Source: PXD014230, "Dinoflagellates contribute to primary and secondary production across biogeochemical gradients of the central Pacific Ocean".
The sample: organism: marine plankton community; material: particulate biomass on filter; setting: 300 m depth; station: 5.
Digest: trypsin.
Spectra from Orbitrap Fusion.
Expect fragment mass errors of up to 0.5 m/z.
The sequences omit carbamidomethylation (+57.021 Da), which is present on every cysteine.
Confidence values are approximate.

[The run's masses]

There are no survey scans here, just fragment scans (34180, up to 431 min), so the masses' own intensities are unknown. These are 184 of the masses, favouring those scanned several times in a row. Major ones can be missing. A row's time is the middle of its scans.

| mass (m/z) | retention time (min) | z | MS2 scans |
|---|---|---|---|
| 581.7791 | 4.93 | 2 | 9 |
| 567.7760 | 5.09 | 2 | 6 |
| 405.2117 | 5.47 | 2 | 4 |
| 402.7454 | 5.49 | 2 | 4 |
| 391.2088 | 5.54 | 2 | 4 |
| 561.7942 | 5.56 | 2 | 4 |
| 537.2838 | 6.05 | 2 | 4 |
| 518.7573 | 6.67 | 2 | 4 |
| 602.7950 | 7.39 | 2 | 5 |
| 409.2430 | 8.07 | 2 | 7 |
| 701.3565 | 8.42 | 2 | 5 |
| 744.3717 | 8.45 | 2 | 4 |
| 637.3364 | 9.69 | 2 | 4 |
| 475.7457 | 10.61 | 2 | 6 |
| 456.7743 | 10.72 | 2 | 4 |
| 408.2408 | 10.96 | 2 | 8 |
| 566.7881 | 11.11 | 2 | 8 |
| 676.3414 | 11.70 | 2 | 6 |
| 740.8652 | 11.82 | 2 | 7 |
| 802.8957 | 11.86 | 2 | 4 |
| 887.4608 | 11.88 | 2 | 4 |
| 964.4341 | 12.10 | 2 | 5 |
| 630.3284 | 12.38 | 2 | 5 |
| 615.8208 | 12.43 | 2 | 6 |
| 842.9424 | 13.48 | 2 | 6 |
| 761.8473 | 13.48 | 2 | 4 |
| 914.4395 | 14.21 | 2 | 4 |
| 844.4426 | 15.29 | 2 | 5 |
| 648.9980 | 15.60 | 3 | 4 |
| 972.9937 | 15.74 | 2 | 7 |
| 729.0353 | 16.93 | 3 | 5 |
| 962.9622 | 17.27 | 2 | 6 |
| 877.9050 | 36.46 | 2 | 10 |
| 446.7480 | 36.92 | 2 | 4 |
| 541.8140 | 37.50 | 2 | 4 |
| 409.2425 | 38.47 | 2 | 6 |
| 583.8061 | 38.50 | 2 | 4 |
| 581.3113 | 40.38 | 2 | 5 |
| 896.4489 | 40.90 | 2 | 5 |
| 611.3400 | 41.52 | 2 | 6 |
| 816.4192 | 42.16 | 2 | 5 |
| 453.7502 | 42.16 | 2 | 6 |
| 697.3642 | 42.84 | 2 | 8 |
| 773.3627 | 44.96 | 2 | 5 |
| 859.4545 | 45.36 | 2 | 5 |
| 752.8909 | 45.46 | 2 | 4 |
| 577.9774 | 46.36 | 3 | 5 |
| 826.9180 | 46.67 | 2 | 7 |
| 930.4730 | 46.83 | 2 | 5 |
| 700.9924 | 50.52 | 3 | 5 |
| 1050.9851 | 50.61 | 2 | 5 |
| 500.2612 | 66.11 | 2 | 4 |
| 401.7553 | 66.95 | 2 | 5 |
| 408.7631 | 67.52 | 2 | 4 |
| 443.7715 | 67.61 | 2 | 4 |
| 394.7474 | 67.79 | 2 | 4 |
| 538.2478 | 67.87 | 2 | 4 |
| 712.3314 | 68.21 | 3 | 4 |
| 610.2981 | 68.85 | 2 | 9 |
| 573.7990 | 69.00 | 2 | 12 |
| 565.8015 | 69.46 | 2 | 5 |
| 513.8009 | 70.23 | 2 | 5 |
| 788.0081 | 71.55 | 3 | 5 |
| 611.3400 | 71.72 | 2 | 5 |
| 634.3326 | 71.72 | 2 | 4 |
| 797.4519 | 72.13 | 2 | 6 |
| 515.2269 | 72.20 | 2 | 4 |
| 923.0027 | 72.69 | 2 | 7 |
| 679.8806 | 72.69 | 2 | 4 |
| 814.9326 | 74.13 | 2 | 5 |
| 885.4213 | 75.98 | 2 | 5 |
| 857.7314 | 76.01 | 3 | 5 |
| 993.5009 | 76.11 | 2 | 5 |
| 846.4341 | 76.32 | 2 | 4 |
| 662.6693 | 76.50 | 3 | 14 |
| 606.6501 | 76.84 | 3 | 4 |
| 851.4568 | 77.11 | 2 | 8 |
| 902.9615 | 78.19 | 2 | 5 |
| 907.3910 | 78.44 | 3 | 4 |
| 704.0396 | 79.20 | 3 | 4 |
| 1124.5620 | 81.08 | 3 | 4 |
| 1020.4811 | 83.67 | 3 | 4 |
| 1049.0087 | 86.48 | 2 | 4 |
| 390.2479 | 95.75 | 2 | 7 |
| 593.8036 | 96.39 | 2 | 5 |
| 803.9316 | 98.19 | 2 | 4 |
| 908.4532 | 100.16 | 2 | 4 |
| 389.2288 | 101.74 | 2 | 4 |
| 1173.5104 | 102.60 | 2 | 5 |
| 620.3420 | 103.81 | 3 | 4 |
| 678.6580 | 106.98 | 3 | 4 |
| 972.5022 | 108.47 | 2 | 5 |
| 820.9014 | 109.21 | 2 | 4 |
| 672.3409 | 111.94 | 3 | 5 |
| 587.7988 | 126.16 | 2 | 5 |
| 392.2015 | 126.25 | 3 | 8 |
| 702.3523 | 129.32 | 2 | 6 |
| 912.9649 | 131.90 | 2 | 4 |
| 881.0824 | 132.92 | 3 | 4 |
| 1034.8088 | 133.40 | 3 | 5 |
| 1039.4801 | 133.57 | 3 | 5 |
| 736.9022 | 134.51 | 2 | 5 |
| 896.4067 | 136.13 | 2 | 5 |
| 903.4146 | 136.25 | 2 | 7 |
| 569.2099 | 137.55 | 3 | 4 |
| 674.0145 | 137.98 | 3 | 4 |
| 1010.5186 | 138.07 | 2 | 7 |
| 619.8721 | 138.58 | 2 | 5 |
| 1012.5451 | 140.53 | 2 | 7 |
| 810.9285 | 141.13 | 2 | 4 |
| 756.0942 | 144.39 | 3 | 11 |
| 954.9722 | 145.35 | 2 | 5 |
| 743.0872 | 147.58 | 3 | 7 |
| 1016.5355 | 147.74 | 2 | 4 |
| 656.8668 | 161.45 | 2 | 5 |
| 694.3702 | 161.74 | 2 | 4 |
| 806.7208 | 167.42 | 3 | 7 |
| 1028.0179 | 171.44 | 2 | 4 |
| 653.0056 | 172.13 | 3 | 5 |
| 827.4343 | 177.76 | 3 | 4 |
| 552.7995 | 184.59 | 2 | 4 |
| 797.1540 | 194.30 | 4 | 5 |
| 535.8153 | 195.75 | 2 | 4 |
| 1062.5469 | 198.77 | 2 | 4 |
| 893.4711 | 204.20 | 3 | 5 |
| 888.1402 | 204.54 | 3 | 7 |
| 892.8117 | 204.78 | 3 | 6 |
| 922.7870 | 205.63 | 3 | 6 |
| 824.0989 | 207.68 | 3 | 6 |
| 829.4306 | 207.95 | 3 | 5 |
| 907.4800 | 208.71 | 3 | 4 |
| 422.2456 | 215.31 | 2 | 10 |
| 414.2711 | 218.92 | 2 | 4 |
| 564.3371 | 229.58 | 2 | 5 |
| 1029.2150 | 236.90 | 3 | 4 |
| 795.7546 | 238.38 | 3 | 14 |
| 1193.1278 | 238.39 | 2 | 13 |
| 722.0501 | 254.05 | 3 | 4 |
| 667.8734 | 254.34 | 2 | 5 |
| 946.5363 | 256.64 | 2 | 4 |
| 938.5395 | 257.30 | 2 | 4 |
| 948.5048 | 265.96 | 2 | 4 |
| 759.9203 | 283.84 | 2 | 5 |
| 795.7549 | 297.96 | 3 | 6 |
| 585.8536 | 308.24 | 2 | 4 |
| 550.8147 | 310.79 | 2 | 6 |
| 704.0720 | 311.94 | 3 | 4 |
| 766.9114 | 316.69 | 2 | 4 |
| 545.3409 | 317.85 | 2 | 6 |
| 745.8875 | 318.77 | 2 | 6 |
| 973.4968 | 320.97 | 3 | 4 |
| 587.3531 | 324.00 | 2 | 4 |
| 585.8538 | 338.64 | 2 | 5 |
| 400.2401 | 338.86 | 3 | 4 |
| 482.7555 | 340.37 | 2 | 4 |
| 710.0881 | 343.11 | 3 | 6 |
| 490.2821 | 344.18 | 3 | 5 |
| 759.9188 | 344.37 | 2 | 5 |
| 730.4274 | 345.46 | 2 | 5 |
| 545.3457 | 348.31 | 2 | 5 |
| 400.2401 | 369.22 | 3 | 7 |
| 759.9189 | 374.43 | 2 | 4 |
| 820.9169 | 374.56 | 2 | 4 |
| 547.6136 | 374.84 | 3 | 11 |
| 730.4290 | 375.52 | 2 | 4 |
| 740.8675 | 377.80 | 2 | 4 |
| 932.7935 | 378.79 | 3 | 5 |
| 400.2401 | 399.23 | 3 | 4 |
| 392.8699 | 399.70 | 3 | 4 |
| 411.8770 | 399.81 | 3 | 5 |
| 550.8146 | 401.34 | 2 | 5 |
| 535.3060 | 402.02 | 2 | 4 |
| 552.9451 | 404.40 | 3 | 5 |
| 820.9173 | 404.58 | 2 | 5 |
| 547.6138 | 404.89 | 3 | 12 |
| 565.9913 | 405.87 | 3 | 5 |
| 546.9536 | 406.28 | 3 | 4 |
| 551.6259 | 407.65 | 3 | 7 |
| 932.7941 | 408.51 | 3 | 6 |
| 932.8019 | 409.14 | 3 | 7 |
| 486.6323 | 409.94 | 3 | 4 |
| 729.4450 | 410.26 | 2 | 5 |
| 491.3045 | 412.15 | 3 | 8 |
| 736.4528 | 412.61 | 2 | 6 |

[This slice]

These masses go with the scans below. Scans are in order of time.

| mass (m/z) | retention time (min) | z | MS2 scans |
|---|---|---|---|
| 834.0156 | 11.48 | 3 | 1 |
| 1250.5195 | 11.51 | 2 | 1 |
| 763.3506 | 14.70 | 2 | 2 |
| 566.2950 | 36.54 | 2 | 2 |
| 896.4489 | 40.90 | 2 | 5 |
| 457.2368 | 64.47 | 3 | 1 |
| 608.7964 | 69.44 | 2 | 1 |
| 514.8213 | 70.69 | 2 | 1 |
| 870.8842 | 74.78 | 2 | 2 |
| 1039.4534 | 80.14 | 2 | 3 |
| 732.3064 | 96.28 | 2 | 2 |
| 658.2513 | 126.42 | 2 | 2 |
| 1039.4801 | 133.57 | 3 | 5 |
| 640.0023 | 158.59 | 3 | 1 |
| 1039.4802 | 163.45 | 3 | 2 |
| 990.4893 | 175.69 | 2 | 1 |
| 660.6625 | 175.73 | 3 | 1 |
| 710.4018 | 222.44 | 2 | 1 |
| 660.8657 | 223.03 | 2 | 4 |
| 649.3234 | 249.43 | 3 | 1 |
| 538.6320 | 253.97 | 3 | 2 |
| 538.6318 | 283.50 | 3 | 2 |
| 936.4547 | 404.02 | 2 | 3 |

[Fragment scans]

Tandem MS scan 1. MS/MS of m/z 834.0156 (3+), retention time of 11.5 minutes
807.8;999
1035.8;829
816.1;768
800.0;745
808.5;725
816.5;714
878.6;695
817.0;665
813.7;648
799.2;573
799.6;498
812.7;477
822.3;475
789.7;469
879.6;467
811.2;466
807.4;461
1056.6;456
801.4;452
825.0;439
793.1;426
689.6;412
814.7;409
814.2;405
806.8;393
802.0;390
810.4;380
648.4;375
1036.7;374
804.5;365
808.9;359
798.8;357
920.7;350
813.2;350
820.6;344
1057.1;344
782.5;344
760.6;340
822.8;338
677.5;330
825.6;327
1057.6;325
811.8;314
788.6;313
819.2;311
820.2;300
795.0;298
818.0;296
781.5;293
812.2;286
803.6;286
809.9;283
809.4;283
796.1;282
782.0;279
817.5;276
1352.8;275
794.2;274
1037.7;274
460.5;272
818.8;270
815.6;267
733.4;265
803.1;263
Top candidate: NADM(+15.99)AEDM(+15.99)QQDAIDCATQALEK (confidence 0.90)
Annotation:
ion	m/z
y4	460.5
b6	648.4
y6	689.6
b13^2	733.4
y7	760.6
b14-18^2	782.0
y8	920.7
b19^2	1056.6

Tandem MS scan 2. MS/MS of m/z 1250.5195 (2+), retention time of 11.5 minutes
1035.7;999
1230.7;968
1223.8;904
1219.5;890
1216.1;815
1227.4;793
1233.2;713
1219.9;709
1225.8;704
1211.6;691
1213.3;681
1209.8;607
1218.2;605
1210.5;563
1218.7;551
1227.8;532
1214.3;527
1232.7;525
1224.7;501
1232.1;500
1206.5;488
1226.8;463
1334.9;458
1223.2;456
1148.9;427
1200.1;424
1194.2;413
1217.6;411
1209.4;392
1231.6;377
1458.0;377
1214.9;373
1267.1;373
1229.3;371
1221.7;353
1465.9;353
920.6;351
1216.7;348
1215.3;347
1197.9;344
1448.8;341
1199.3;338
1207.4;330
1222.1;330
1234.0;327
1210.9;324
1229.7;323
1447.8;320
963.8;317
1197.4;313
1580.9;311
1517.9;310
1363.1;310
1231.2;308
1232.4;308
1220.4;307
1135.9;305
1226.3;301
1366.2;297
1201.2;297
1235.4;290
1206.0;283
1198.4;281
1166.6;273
Top candidate: NADM(+15.99)AEDM(+15.99)QQDAIDCATQALEK (confidence 0.60); something else (confidence 0.40)
Annotation:
ion	m/z
y8	920.6
y9	1035.7
y10	1148.9
b10	1166.6
y11	1219.9
y12	1334.9
b13	1465.9
b14	1580.9

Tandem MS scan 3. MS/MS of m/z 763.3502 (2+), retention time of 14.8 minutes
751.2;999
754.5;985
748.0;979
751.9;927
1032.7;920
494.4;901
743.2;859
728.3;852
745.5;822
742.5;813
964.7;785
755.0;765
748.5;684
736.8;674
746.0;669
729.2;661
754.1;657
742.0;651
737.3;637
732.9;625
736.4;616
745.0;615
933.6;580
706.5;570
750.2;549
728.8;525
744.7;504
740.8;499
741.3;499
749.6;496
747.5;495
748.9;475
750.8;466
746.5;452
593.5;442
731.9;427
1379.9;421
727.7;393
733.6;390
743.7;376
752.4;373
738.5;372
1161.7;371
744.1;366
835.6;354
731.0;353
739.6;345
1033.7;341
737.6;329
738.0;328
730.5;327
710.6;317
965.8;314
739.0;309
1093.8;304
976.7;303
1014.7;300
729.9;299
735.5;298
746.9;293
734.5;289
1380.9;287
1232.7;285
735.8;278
Top candidate: DTDTEEELVEAFK (confidence 0.99)
Annotation:
ion	m/z
y4	494.4
y5	593.5
y6	706.5
parent-18^2	754.5
y7	835.6
b8	933.6
y8	964.7
y8 M+1	965.8
b9	1032.7
b9 M+1	1033.7
y9	1093.8
b11	1232.7

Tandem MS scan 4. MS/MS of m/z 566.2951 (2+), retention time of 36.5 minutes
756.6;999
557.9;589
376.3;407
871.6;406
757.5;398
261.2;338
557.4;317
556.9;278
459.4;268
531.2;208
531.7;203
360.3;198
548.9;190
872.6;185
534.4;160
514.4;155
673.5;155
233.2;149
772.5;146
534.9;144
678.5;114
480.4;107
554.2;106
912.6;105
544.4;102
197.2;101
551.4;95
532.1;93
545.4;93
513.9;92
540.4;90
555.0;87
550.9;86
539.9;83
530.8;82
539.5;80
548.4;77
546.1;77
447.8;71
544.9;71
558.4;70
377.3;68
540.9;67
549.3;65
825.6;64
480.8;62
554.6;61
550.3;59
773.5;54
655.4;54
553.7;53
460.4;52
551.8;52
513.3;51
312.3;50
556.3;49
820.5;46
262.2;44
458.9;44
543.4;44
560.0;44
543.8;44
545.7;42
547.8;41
Top candidate: M(+15.99)LDPSIVGQR (confidence 0.60); something else (confidence 0.40)
Annotation:
ion	m/z
a2	233.2
b2	261.2
y3	360.3
b3	376.3
b3 M+1	377.3
y4	459.4
y4 M+1	460.4
parent-18^2	557.4
b6-18	655.4
b6	673.5
y7	756.6
y7 M+1	757.5
b7	772.5
b7 M+1	773.5
y8	871.6
y8 M+1	872.6

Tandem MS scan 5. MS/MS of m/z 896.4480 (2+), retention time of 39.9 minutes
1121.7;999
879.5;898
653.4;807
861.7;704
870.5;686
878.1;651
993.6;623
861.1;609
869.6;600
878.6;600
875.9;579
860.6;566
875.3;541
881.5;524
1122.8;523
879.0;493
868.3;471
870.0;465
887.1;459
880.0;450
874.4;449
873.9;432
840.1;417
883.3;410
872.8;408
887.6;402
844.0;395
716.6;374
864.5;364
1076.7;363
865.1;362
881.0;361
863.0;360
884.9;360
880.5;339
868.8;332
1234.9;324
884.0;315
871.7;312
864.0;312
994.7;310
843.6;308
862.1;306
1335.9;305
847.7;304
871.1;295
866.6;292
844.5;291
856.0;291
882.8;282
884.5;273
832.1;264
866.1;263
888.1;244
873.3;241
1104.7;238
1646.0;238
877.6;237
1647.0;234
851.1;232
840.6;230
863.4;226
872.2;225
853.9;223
Top candidate: (+42.01)-ASQGATLQNYNNELVK (confidence 0.99)
Annotation:
ion	m/z
b7-18	653.4
y6	716.6
y15^2	840.1
y7	879.5
parent-18^2	887.6
y8	993.6
y8 M+1	994.7
b10	1076.7
y9-17	1104.7
y9	1121.7
y9 M+1	1122.8
y10	1234.9
y11	1335.9
b15	1646.0
b15 M+1	1647.0

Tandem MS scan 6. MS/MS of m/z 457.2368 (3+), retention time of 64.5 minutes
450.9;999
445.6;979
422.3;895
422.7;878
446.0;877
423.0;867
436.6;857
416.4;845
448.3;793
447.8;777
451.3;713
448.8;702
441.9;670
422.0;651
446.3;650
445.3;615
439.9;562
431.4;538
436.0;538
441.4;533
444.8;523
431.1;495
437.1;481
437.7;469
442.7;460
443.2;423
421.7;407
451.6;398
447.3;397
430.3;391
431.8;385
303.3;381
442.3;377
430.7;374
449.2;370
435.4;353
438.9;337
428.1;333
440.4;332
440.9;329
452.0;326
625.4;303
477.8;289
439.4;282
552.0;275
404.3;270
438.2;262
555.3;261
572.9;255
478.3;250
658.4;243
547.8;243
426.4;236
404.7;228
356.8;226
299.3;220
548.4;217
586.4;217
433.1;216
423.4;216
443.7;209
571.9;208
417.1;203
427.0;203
Top candidate: YPHQVSGGQLQR (confidence 0.90)
Annotation:
ion	m/z
y2	303.3
b6^2	356.8
y3	416.4
y8^2	422.7
b9^2 or y9-18^2	477.8
y10^2	555.3
b5	625.4
y6	658.4

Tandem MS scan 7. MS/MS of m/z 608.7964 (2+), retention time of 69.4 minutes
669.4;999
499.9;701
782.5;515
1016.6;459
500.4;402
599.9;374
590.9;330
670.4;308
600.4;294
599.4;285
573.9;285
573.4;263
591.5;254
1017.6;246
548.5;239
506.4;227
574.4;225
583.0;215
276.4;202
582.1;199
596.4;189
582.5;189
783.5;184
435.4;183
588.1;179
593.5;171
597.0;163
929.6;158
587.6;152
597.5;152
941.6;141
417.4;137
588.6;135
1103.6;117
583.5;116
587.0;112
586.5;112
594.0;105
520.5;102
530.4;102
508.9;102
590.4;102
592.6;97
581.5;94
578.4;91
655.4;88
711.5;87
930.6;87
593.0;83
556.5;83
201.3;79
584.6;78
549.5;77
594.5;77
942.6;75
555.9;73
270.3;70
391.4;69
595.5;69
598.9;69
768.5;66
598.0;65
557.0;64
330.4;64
Top candidate: LSSFFSGTQDK (confidence 0.99)
Annotation:
ion	m/z
b2	201.3
b3-18	270.3
b4-18	417.4
b4	435.4
y9-18^2	499.9
y9^2	508.9
y5-18	530.4
y5	548.5
y5 M+1	549.5
b5	582.5
parent-18^2	599.9
b6	669.4
b6 M+1	670.4
y7	782.5
y7 M+1	783.5
y8	929.6
y8 M+1	930.6
y9	1016.6
y9 M+1	1017.6
y10	1103.6

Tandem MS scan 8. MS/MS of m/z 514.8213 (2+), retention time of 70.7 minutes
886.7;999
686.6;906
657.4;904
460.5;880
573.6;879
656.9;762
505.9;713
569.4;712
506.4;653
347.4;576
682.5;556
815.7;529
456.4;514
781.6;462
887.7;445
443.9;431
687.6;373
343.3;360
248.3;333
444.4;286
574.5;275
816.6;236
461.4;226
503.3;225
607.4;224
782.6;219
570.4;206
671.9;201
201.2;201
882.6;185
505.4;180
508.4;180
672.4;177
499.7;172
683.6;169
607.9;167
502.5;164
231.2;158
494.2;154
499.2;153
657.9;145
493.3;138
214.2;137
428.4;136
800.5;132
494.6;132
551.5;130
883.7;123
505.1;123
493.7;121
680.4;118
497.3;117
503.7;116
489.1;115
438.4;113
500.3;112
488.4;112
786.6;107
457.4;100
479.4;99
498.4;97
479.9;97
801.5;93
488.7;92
Top candidate: AGVDLLIVTK (confidence 0.99)
Annotation:
ion	m/z
y2	248.3
b4	343.3
y3	347.4
b5-18	438.4
b5	456.4
b5 M+1	457.4
y4	460.5
y4 M+1	461.4
y9^2	479.4
parent-18^2	505.9
b6-18	551.5
b6	569.4
b6 M+1	570.4
y5	573.6
y5 M+1	574.5
b7	682.5
b7 M+1	683.6
y6	686.6
y6 M+1	687.6
b8	781.6
b8 M+1	782.6
b9	882.6

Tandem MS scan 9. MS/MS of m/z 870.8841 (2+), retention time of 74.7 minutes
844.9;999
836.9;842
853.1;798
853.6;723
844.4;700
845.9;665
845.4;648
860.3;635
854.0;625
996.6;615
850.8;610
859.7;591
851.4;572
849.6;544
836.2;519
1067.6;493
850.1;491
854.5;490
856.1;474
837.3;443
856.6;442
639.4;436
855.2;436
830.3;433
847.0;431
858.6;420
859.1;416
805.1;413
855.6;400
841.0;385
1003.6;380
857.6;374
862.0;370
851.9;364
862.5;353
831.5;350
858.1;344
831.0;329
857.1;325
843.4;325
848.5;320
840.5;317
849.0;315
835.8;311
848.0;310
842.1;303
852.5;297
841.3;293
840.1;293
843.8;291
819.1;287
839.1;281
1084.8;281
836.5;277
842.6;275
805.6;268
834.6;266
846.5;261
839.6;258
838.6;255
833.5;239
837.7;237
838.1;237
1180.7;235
Top candidate: SIAECLADEIM(+15.99)NCAK (confidence 0.90)
Annotation:
ion	m/z
y5	639.4
b8-18	842.6
parent-18^2	862.0
y8	996.6
y9	1067.6
b10-18	1084.8
y10	1180.7

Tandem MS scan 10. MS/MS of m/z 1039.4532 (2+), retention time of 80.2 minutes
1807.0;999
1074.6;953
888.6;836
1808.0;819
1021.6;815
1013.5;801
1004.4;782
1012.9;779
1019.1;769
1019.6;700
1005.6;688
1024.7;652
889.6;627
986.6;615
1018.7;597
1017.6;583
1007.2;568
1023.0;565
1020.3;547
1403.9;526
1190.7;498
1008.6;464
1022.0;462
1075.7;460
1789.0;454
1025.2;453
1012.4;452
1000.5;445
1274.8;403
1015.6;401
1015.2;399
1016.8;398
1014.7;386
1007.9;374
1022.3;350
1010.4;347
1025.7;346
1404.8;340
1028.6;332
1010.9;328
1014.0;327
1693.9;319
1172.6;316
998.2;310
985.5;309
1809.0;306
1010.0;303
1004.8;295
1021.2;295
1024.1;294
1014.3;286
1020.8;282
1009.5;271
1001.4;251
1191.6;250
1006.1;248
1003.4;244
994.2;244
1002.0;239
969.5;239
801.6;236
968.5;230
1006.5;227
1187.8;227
Top candidate: DDDETVESLWSDWDIPR (confidence 0.99)
Annotation:
ion	m/z
y6	801.6
y7	888.6
b9	1004.4
y8	1074.6
y8 M+1	1075.7
y9	1187.8
b10	1190.7
b10 M+1	1191.6
y10	1274.8
y11	1403.9
y11 M+1	1404.8
b14	1693.9
b15	1807.0
b15 M+1	1808.0

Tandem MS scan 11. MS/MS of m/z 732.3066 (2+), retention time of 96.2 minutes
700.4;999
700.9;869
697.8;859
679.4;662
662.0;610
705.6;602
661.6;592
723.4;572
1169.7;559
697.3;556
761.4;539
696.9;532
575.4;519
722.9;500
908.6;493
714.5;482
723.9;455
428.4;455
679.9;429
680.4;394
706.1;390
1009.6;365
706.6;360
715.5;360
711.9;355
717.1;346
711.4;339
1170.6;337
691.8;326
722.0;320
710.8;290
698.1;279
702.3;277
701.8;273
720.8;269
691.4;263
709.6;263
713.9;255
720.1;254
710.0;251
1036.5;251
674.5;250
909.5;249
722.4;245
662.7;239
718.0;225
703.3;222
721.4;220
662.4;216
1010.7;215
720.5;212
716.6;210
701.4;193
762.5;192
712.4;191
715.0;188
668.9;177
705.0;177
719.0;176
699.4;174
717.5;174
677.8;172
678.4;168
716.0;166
Top candidate: M(+15.99)M(+15.99)CTYSVMPSPK (confidence 0.50); M(+15.99)MCTYSVM(+15.99)PSPK (confidence 0.30); MM(+15.99)CTYSVM(+15.99)PSPK (confidence 0.05)
Positional isomers that this scan does not fully resolve.
Annotation for the first candidate:
ion	m/z
y4	428.4
a5	691.4
parent-18^2	723.4
y8	908.6
y8 M+1	909.5
y9	1009.6
y9 M+1	1010.7
b8	1036.5
y10	1169.7
y10 M+1	1170.6

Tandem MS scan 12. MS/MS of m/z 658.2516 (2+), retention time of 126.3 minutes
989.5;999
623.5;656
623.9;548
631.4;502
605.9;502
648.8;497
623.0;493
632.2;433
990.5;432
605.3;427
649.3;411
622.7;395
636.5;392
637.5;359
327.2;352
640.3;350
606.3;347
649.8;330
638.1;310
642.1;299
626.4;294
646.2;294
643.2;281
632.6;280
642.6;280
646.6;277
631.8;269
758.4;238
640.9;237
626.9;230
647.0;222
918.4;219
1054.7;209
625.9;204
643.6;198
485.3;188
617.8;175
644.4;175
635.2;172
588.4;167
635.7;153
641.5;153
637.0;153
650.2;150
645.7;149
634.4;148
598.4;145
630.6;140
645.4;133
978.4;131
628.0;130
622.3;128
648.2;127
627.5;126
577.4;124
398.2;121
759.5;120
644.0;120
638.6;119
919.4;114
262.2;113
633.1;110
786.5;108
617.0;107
Top candidate: YM(+15.99)SCCLM(+15.99)YR (confidence 0.50); something else (confidence 0.50)
Annotation:
ion	m/z
b3	398.2
y3	485.3
y4	598.4
parent-18^2	649.3
y5	758.4
y5 M+1	759.5
y6	918.4
y6 M+1	919.4
b7	978.4

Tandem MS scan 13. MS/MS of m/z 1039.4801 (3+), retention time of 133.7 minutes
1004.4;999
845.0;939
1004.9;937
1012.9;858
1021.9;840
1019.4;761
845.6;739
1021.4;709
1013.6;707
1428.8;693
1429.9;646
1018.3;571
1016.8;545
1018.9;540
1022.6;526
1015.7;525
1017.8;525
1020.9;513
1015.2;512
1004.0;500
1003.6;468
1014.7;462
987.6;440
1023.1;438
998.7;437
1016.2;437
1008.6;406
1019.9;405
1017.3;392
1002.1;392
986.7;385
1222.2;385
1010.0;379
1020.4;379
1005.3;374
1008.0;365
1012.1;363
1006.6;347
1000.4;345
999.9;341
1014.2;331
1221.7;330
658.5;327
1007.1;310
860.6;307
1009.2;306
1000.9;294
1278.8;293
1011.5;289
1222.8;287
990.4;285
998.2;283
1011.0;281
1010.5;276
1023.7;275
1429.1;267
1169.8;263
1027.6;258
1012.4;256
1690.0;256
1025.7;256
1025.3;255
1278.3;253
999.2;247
Top candidate: FWEVISDEHGIDPTGTYHGDSDLQLER (confidence 0.85); something else (confidence 0.15)
Annotation:
ion	m/z
y5	658.5
y15^2	845.0
y7	860.6
y18^2	987.6
b8	1006.6
y10 or y21-17^2	1169.8
y22^2	1221.7
y23^2	1278.3
b12	1428.8

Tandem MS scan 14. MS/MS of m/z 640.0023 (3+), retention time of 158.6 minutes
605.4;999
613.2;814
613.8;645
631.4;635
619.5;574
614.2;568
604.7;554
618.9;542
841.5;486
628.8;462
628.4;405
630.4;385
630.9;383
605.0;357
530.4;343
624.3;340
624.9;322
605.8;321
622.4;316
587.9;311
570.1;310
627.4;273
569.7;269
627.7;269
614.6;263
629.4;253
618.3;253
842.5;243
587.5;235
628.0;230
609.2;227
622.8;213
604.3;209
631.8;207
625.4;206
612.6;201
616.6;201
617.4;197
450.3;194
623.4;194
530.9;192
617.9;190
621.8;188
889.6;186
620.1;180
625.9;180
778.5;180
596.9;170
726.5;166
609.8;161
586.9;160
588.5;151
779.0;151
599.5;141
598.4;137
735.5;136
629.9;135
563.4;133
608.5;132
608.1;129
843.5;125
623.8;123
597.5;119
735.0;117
Top candidate: LIVHSGGAAATVDYISESK (confidence 0.90)
Annotation:
ion	m/z
y4	450.3
y5	563.4
b13^2	596.9
y12^2	627.7
y6	726.5
b15^2	735.0
b8	735.5
b16^2	778.5
y7	841.5
y7 M+1	842.5

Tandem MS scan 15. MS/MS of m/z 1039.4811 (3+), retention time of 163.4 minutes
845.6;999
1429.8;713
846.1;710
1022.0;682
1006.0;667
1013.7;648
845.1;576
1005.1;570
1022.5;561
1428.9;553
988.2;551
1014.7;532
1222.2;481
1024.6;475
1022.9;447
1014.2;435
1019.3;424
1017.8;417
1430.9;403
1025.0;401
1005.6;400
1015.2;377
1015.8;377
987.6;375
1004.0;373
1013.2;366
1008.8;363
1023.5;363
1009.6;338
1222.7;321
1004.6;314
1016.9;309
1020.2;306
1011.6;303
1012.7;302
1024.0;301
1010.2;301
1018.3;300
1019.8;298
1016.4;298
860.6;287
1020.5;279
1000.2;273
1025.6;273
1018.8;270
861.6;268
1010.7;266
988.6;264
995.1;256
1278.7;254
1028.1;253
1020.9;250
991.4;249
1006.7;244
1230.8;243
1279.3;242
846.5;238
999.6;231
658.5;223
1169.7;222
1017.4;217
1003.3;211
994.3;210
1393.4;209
Top candidate: FWEVISDEHGIDPTGTYHGDSDLQLER (confidence 0.45); something else (confidence 0.55)
Annotation:
ion	m/z
y5	658.5
y15^2	845.1
y7	860.6
y18^2	987.6
y10	1169.7

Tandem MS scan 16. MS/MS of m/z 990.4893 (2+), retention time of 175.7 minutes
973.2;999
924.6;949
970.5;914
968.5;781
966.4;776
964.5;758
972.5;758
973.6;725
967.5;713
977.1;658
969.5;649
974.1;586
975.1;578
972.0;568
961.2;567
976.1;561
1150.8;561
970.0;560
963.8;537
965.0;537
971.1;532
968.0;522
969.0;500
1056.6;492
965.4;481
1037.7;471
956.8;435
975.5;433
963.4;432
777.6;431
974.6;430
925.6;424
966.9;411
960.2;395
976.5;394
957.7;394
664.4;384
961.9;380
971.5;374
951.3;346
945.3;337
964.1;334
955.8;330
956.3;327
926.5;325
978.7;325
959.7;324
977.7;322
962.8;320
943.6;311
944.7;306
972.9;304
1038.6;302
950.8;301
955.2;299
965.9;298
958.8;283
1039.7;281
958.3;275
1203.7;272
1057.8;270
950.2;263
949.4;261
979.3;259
Top candidate: DEENQDVLLFIDNIFR (confidence 0.90)
Annotation:
ion	m/z
y5	664.4
y6	777.6
y7	924.6
y7 M+1	925.6
b8	943.6
y8	1037.7
y8 M+1	1038.6
b9	1056.6
b9 M+1	1057.8
y9	1150.8
b10	1203.7

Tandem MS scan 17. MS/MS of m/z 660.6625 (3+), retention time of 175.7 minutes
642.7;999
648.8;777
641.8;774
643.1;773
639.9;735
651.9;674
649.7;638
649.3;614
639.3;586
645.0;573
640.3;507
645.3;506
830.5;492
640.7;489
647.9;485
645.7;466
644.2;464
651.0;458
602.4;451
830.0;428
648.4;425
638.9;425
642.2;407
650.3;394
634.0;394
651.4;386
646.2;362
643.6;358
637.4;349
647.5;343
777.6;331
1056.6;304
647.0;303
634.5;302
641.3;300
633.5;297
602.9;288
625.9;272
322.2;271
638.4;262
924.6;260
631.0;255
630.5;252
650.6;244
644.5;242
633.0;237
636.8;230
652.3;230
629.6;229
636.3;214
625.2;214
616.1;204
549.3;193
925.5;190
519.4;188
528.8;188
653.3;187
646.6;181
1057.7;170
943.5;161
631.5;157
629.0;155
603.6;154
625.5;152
Same neutral mass as scan 16, at another charge and at about the same time. Recurring here: that scan's b8, b9, y6 and y7.
Top candidate: DEENQDVLLFIDNIFR (confidence 0.90)
Annotation:
ion	m/z
y2	322.2
y8^2	519.4
b9^2	528.8
y4	549.3
b10^2	602.4
b5	616.1
y10^2	625.2
y6	777.6
b14^2	830.0
y7	924.6
y7 M+1	925.5
b8	943.5
b9	1056.6
b9 M+1	1057.7

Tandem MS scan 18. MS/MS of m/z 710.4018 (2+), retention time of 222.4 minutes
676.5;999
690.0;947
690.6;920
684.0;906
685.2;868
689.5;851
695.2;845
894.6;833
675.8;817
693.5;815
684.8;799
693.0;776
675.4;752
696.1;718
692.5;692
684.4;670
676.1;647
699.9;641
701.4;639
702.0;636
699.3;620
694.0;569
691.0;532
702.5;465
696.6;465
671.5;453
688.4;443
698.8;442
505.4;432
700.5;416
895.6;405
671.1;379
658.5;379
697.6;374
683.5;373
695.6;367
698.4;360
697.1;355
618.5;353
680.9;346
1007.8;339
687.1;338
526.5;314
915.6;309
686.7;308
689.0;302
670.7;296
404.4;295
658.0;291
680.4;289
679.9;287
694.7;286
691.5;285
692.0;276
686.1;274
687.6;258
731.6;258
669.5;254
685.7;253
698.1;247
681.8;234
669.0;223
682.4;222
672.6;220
Top candidate: VNQALYLLTTGAR (confidence 0.90)
Annotation:
ion	m/z
y4	404.4
y5	505.4
b5	526.5
y6	618.5
b6	689.5
parent-18^2	701.4
y7	731.6
y8	894.6
y8 M+1	895.6
b8	915.6
y9	1007.8

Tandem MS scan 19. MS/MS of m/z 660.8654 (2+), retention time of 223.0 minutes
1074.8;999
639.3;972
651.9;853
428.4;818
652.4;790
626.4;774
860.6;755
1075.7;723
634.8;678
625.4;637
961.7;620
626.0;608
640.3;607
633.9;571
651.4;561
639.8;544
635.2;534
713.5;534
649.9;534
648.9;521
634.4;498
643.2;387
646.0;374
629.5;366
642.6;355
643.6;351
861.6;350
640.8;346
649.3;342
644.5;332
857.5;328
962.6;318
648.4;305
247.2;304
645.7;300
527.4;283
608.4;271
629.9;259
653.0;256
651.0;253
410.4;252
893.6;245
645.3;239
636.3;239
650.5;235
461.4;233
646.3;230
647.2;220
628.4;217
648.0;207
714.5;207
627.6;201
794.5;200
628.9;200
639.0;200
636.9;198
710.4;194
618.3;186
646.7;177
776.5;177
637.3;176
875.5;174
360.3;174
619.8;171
Top candidate: IM(+15.99)VTFSVVPSPK (confidence 0.99)
Annotation:
ion	m/z
b3	360.3
y4-18	410.4
y4	428.4
b4	461.4
y5	527.4
b5	608.4
y6	626.4
y6 M+1	627.6
parent-18^2	651.9
y7	713.5
y7 M+1	714.5
b7-18	776.5
b7	794.5
y8	860.6
y8 M+1	861.6
b8-18	875.5
b8	893.6
y9	961.7
y9 M+1	962.6

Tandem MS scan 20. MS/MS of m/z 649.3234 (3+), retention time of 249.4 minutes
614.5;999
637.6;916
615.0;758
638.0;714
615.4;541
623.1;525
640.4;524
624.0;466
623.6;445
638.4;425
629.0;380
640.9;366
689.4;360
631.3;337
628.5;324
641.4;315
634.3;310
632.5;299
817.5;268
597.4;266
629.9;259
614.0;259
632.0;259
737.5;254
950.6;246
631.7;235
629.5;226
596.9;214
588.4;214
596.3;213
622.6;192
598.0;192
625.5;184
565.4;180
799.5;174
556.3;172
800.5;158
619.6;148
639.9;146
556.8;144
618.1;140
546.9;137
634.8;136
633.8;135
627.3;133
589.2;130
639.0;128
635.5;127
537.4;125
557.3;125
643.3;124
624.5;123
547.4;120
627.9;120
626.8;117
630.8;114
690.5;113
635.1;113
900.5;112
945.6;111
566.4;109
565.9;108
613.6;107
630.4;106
Top candidate: no confident match

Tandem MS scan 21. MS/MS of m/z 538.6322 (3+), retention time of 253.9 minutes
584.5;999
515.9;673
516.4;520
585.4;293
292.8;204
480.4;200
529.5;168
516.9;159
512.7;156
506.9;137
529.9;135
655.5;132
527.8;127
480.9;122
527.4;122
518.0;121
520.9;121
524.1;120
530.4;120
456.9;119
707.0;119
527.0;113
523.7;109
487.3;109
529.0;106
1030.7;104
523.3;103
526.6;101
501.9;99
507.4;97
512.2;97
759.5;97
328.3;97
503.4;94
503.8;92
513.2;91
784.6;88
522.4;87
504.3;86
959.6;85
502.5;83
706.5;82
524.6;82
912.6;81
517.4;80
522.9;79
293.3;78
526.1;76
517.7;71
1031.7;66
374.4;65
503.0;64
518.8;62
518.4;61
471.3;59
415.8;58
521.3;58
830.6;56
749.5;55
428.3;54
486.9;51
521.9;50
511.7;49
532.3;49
Top candidate: no peptide assigned

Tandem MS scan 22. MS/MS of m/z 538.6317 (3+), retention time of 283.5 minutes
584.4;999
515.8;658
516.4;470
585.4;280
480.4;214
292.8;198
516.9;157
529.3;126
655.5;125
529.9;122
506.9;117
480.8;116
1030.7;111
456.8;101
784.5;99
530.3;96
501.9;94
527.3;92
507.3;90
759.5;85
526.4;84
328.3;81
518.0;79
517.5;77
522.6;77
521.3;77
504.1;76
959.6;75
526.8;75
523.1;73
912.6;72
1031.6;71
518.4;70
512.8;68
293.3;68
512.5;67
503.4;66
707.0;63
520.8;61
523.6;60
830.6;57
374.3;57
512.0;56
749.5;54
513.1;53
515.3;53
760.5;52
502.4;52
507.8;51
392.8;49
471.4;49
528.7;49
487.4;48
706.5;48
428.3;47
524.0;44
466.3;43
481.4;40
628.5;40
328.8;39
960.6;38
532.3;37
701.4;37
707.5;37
Top candidate: LGWLNAEEVRTVAR (confidence 0.80); something else (confidence 0.20)
Annotation:
ion	m/z
b5^2 or y5-18^2	292.8
y3-17 or b6^2	328.3
y4-18	428.3
y8^2	480.4
b9^2 or y9-18^2	506.9
y9^2	515.8
b5	584.4
b5 M+1	585.4
b6	655.5
y6	701.4
b7	784.5
y7	830.6
y8	959.6
y8 M+1	960.6
y9	1030.7
y9 M+1	1031.6

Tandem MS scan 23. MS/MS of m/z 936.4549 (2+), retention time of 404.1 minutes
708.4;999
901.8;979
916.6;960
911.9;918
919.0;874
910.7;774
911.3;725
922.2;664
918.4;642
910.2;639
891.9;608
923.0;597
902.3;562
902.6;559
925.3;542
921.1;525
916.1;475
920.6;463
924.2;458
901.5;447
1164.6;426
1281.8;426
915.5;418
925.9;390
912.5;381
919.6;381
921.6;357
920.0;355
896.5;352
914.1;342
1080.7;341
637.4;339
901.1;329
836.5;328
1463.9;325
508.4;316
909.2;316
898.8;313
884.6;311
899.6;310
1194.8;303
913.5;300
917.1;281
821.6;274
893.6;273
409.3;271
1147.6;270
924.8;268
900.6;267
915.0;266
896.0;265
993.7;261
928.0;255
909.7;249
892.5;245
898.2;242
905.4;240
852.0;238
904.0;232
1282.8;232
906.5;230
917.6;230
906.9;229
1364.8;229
Top candidate: AVCM(+15.99)ISNSTAIAEVFSR (confidence 0.65); AVCM(+15.99)ISNTSAIAEVFSR (confidence 0.25)
Another sequence also explains some of the peaks.
Annotation for the first candidate:
ion	m/z
y3	409.3
y4	508.4
y5	637.4
y6	708.4
y7	821.6
y8	892.5
y16^2	901.1
y9	993.7
y10	1080.7
b11-17	1147.6
b11	1164.6
y11	1194.8
y12	1281.8
y12 M+1	1282.8
b13	1364.8
b14	1463.9

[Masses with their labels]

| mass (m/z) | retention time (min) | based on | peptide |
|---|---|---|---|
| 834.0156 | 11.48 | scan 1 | NADM(+15.99)AEDM(+15.99)QQDAIDCATQALEK |
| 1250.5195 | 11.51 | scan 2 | NADM(+15.99)AEDM(+15.99)QQDAIDCATQALEK (uncertain) |
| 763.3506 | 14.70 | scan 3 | DTDTEEELVEAFK |
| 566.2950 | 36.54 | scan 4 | M(+15.99)LDPSIVGQR (uncertain) |
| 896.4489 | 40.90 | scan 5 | (+42.01)-ASQGATLQNYNNELVK |
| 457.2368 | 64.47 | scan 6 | YPHQVSGGQLQR |
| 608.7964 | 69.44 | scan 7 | LSSFFSGTQDK |
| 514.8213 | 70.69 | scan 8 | AGVDLLIVTK |
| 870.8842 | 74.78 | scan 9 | SIAECLADEIM(+15.99)NCAK |
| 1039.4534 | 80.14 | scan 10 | DDDETVESLWSDWDIPR |
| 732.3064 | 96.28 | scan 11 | M(+15.99)M(+15.99)CTYSVMPSPK (site uncertain) |
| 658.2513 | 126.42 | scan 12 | YM(+15.99)SCCLM(+15.99)YR (only a guess) |
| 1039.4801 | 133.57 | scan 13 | FWEVISDEHGIDPTGTYHGDSDLQLER |
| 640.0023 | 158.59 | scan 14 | LIVHSGGAAATVDYISESK |
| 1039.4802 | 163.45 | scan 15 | FWEVISDEHGIDPTGTYHGDSDLQLER (only a guess) |
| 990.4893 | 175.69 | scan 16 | DEENQDVLLFIDNIFR |
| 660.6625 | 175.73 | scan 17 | DEENQDVLLFIDNIFR |
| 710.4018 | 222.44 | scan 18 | VNQALYLLTTGAR |
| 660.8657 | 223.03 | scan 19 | IM(+15.99)VTFSVVPSPK |
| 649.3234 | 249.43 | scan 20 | not assigned |
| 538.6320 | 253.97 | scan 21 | not assigned |
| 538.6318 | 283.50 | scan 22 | LGWLNAEEVRTVAR (uncertain) |
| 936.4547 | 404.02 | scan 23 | AVCM(+15.99)ISNSTAIAEVFSR (uncertain) |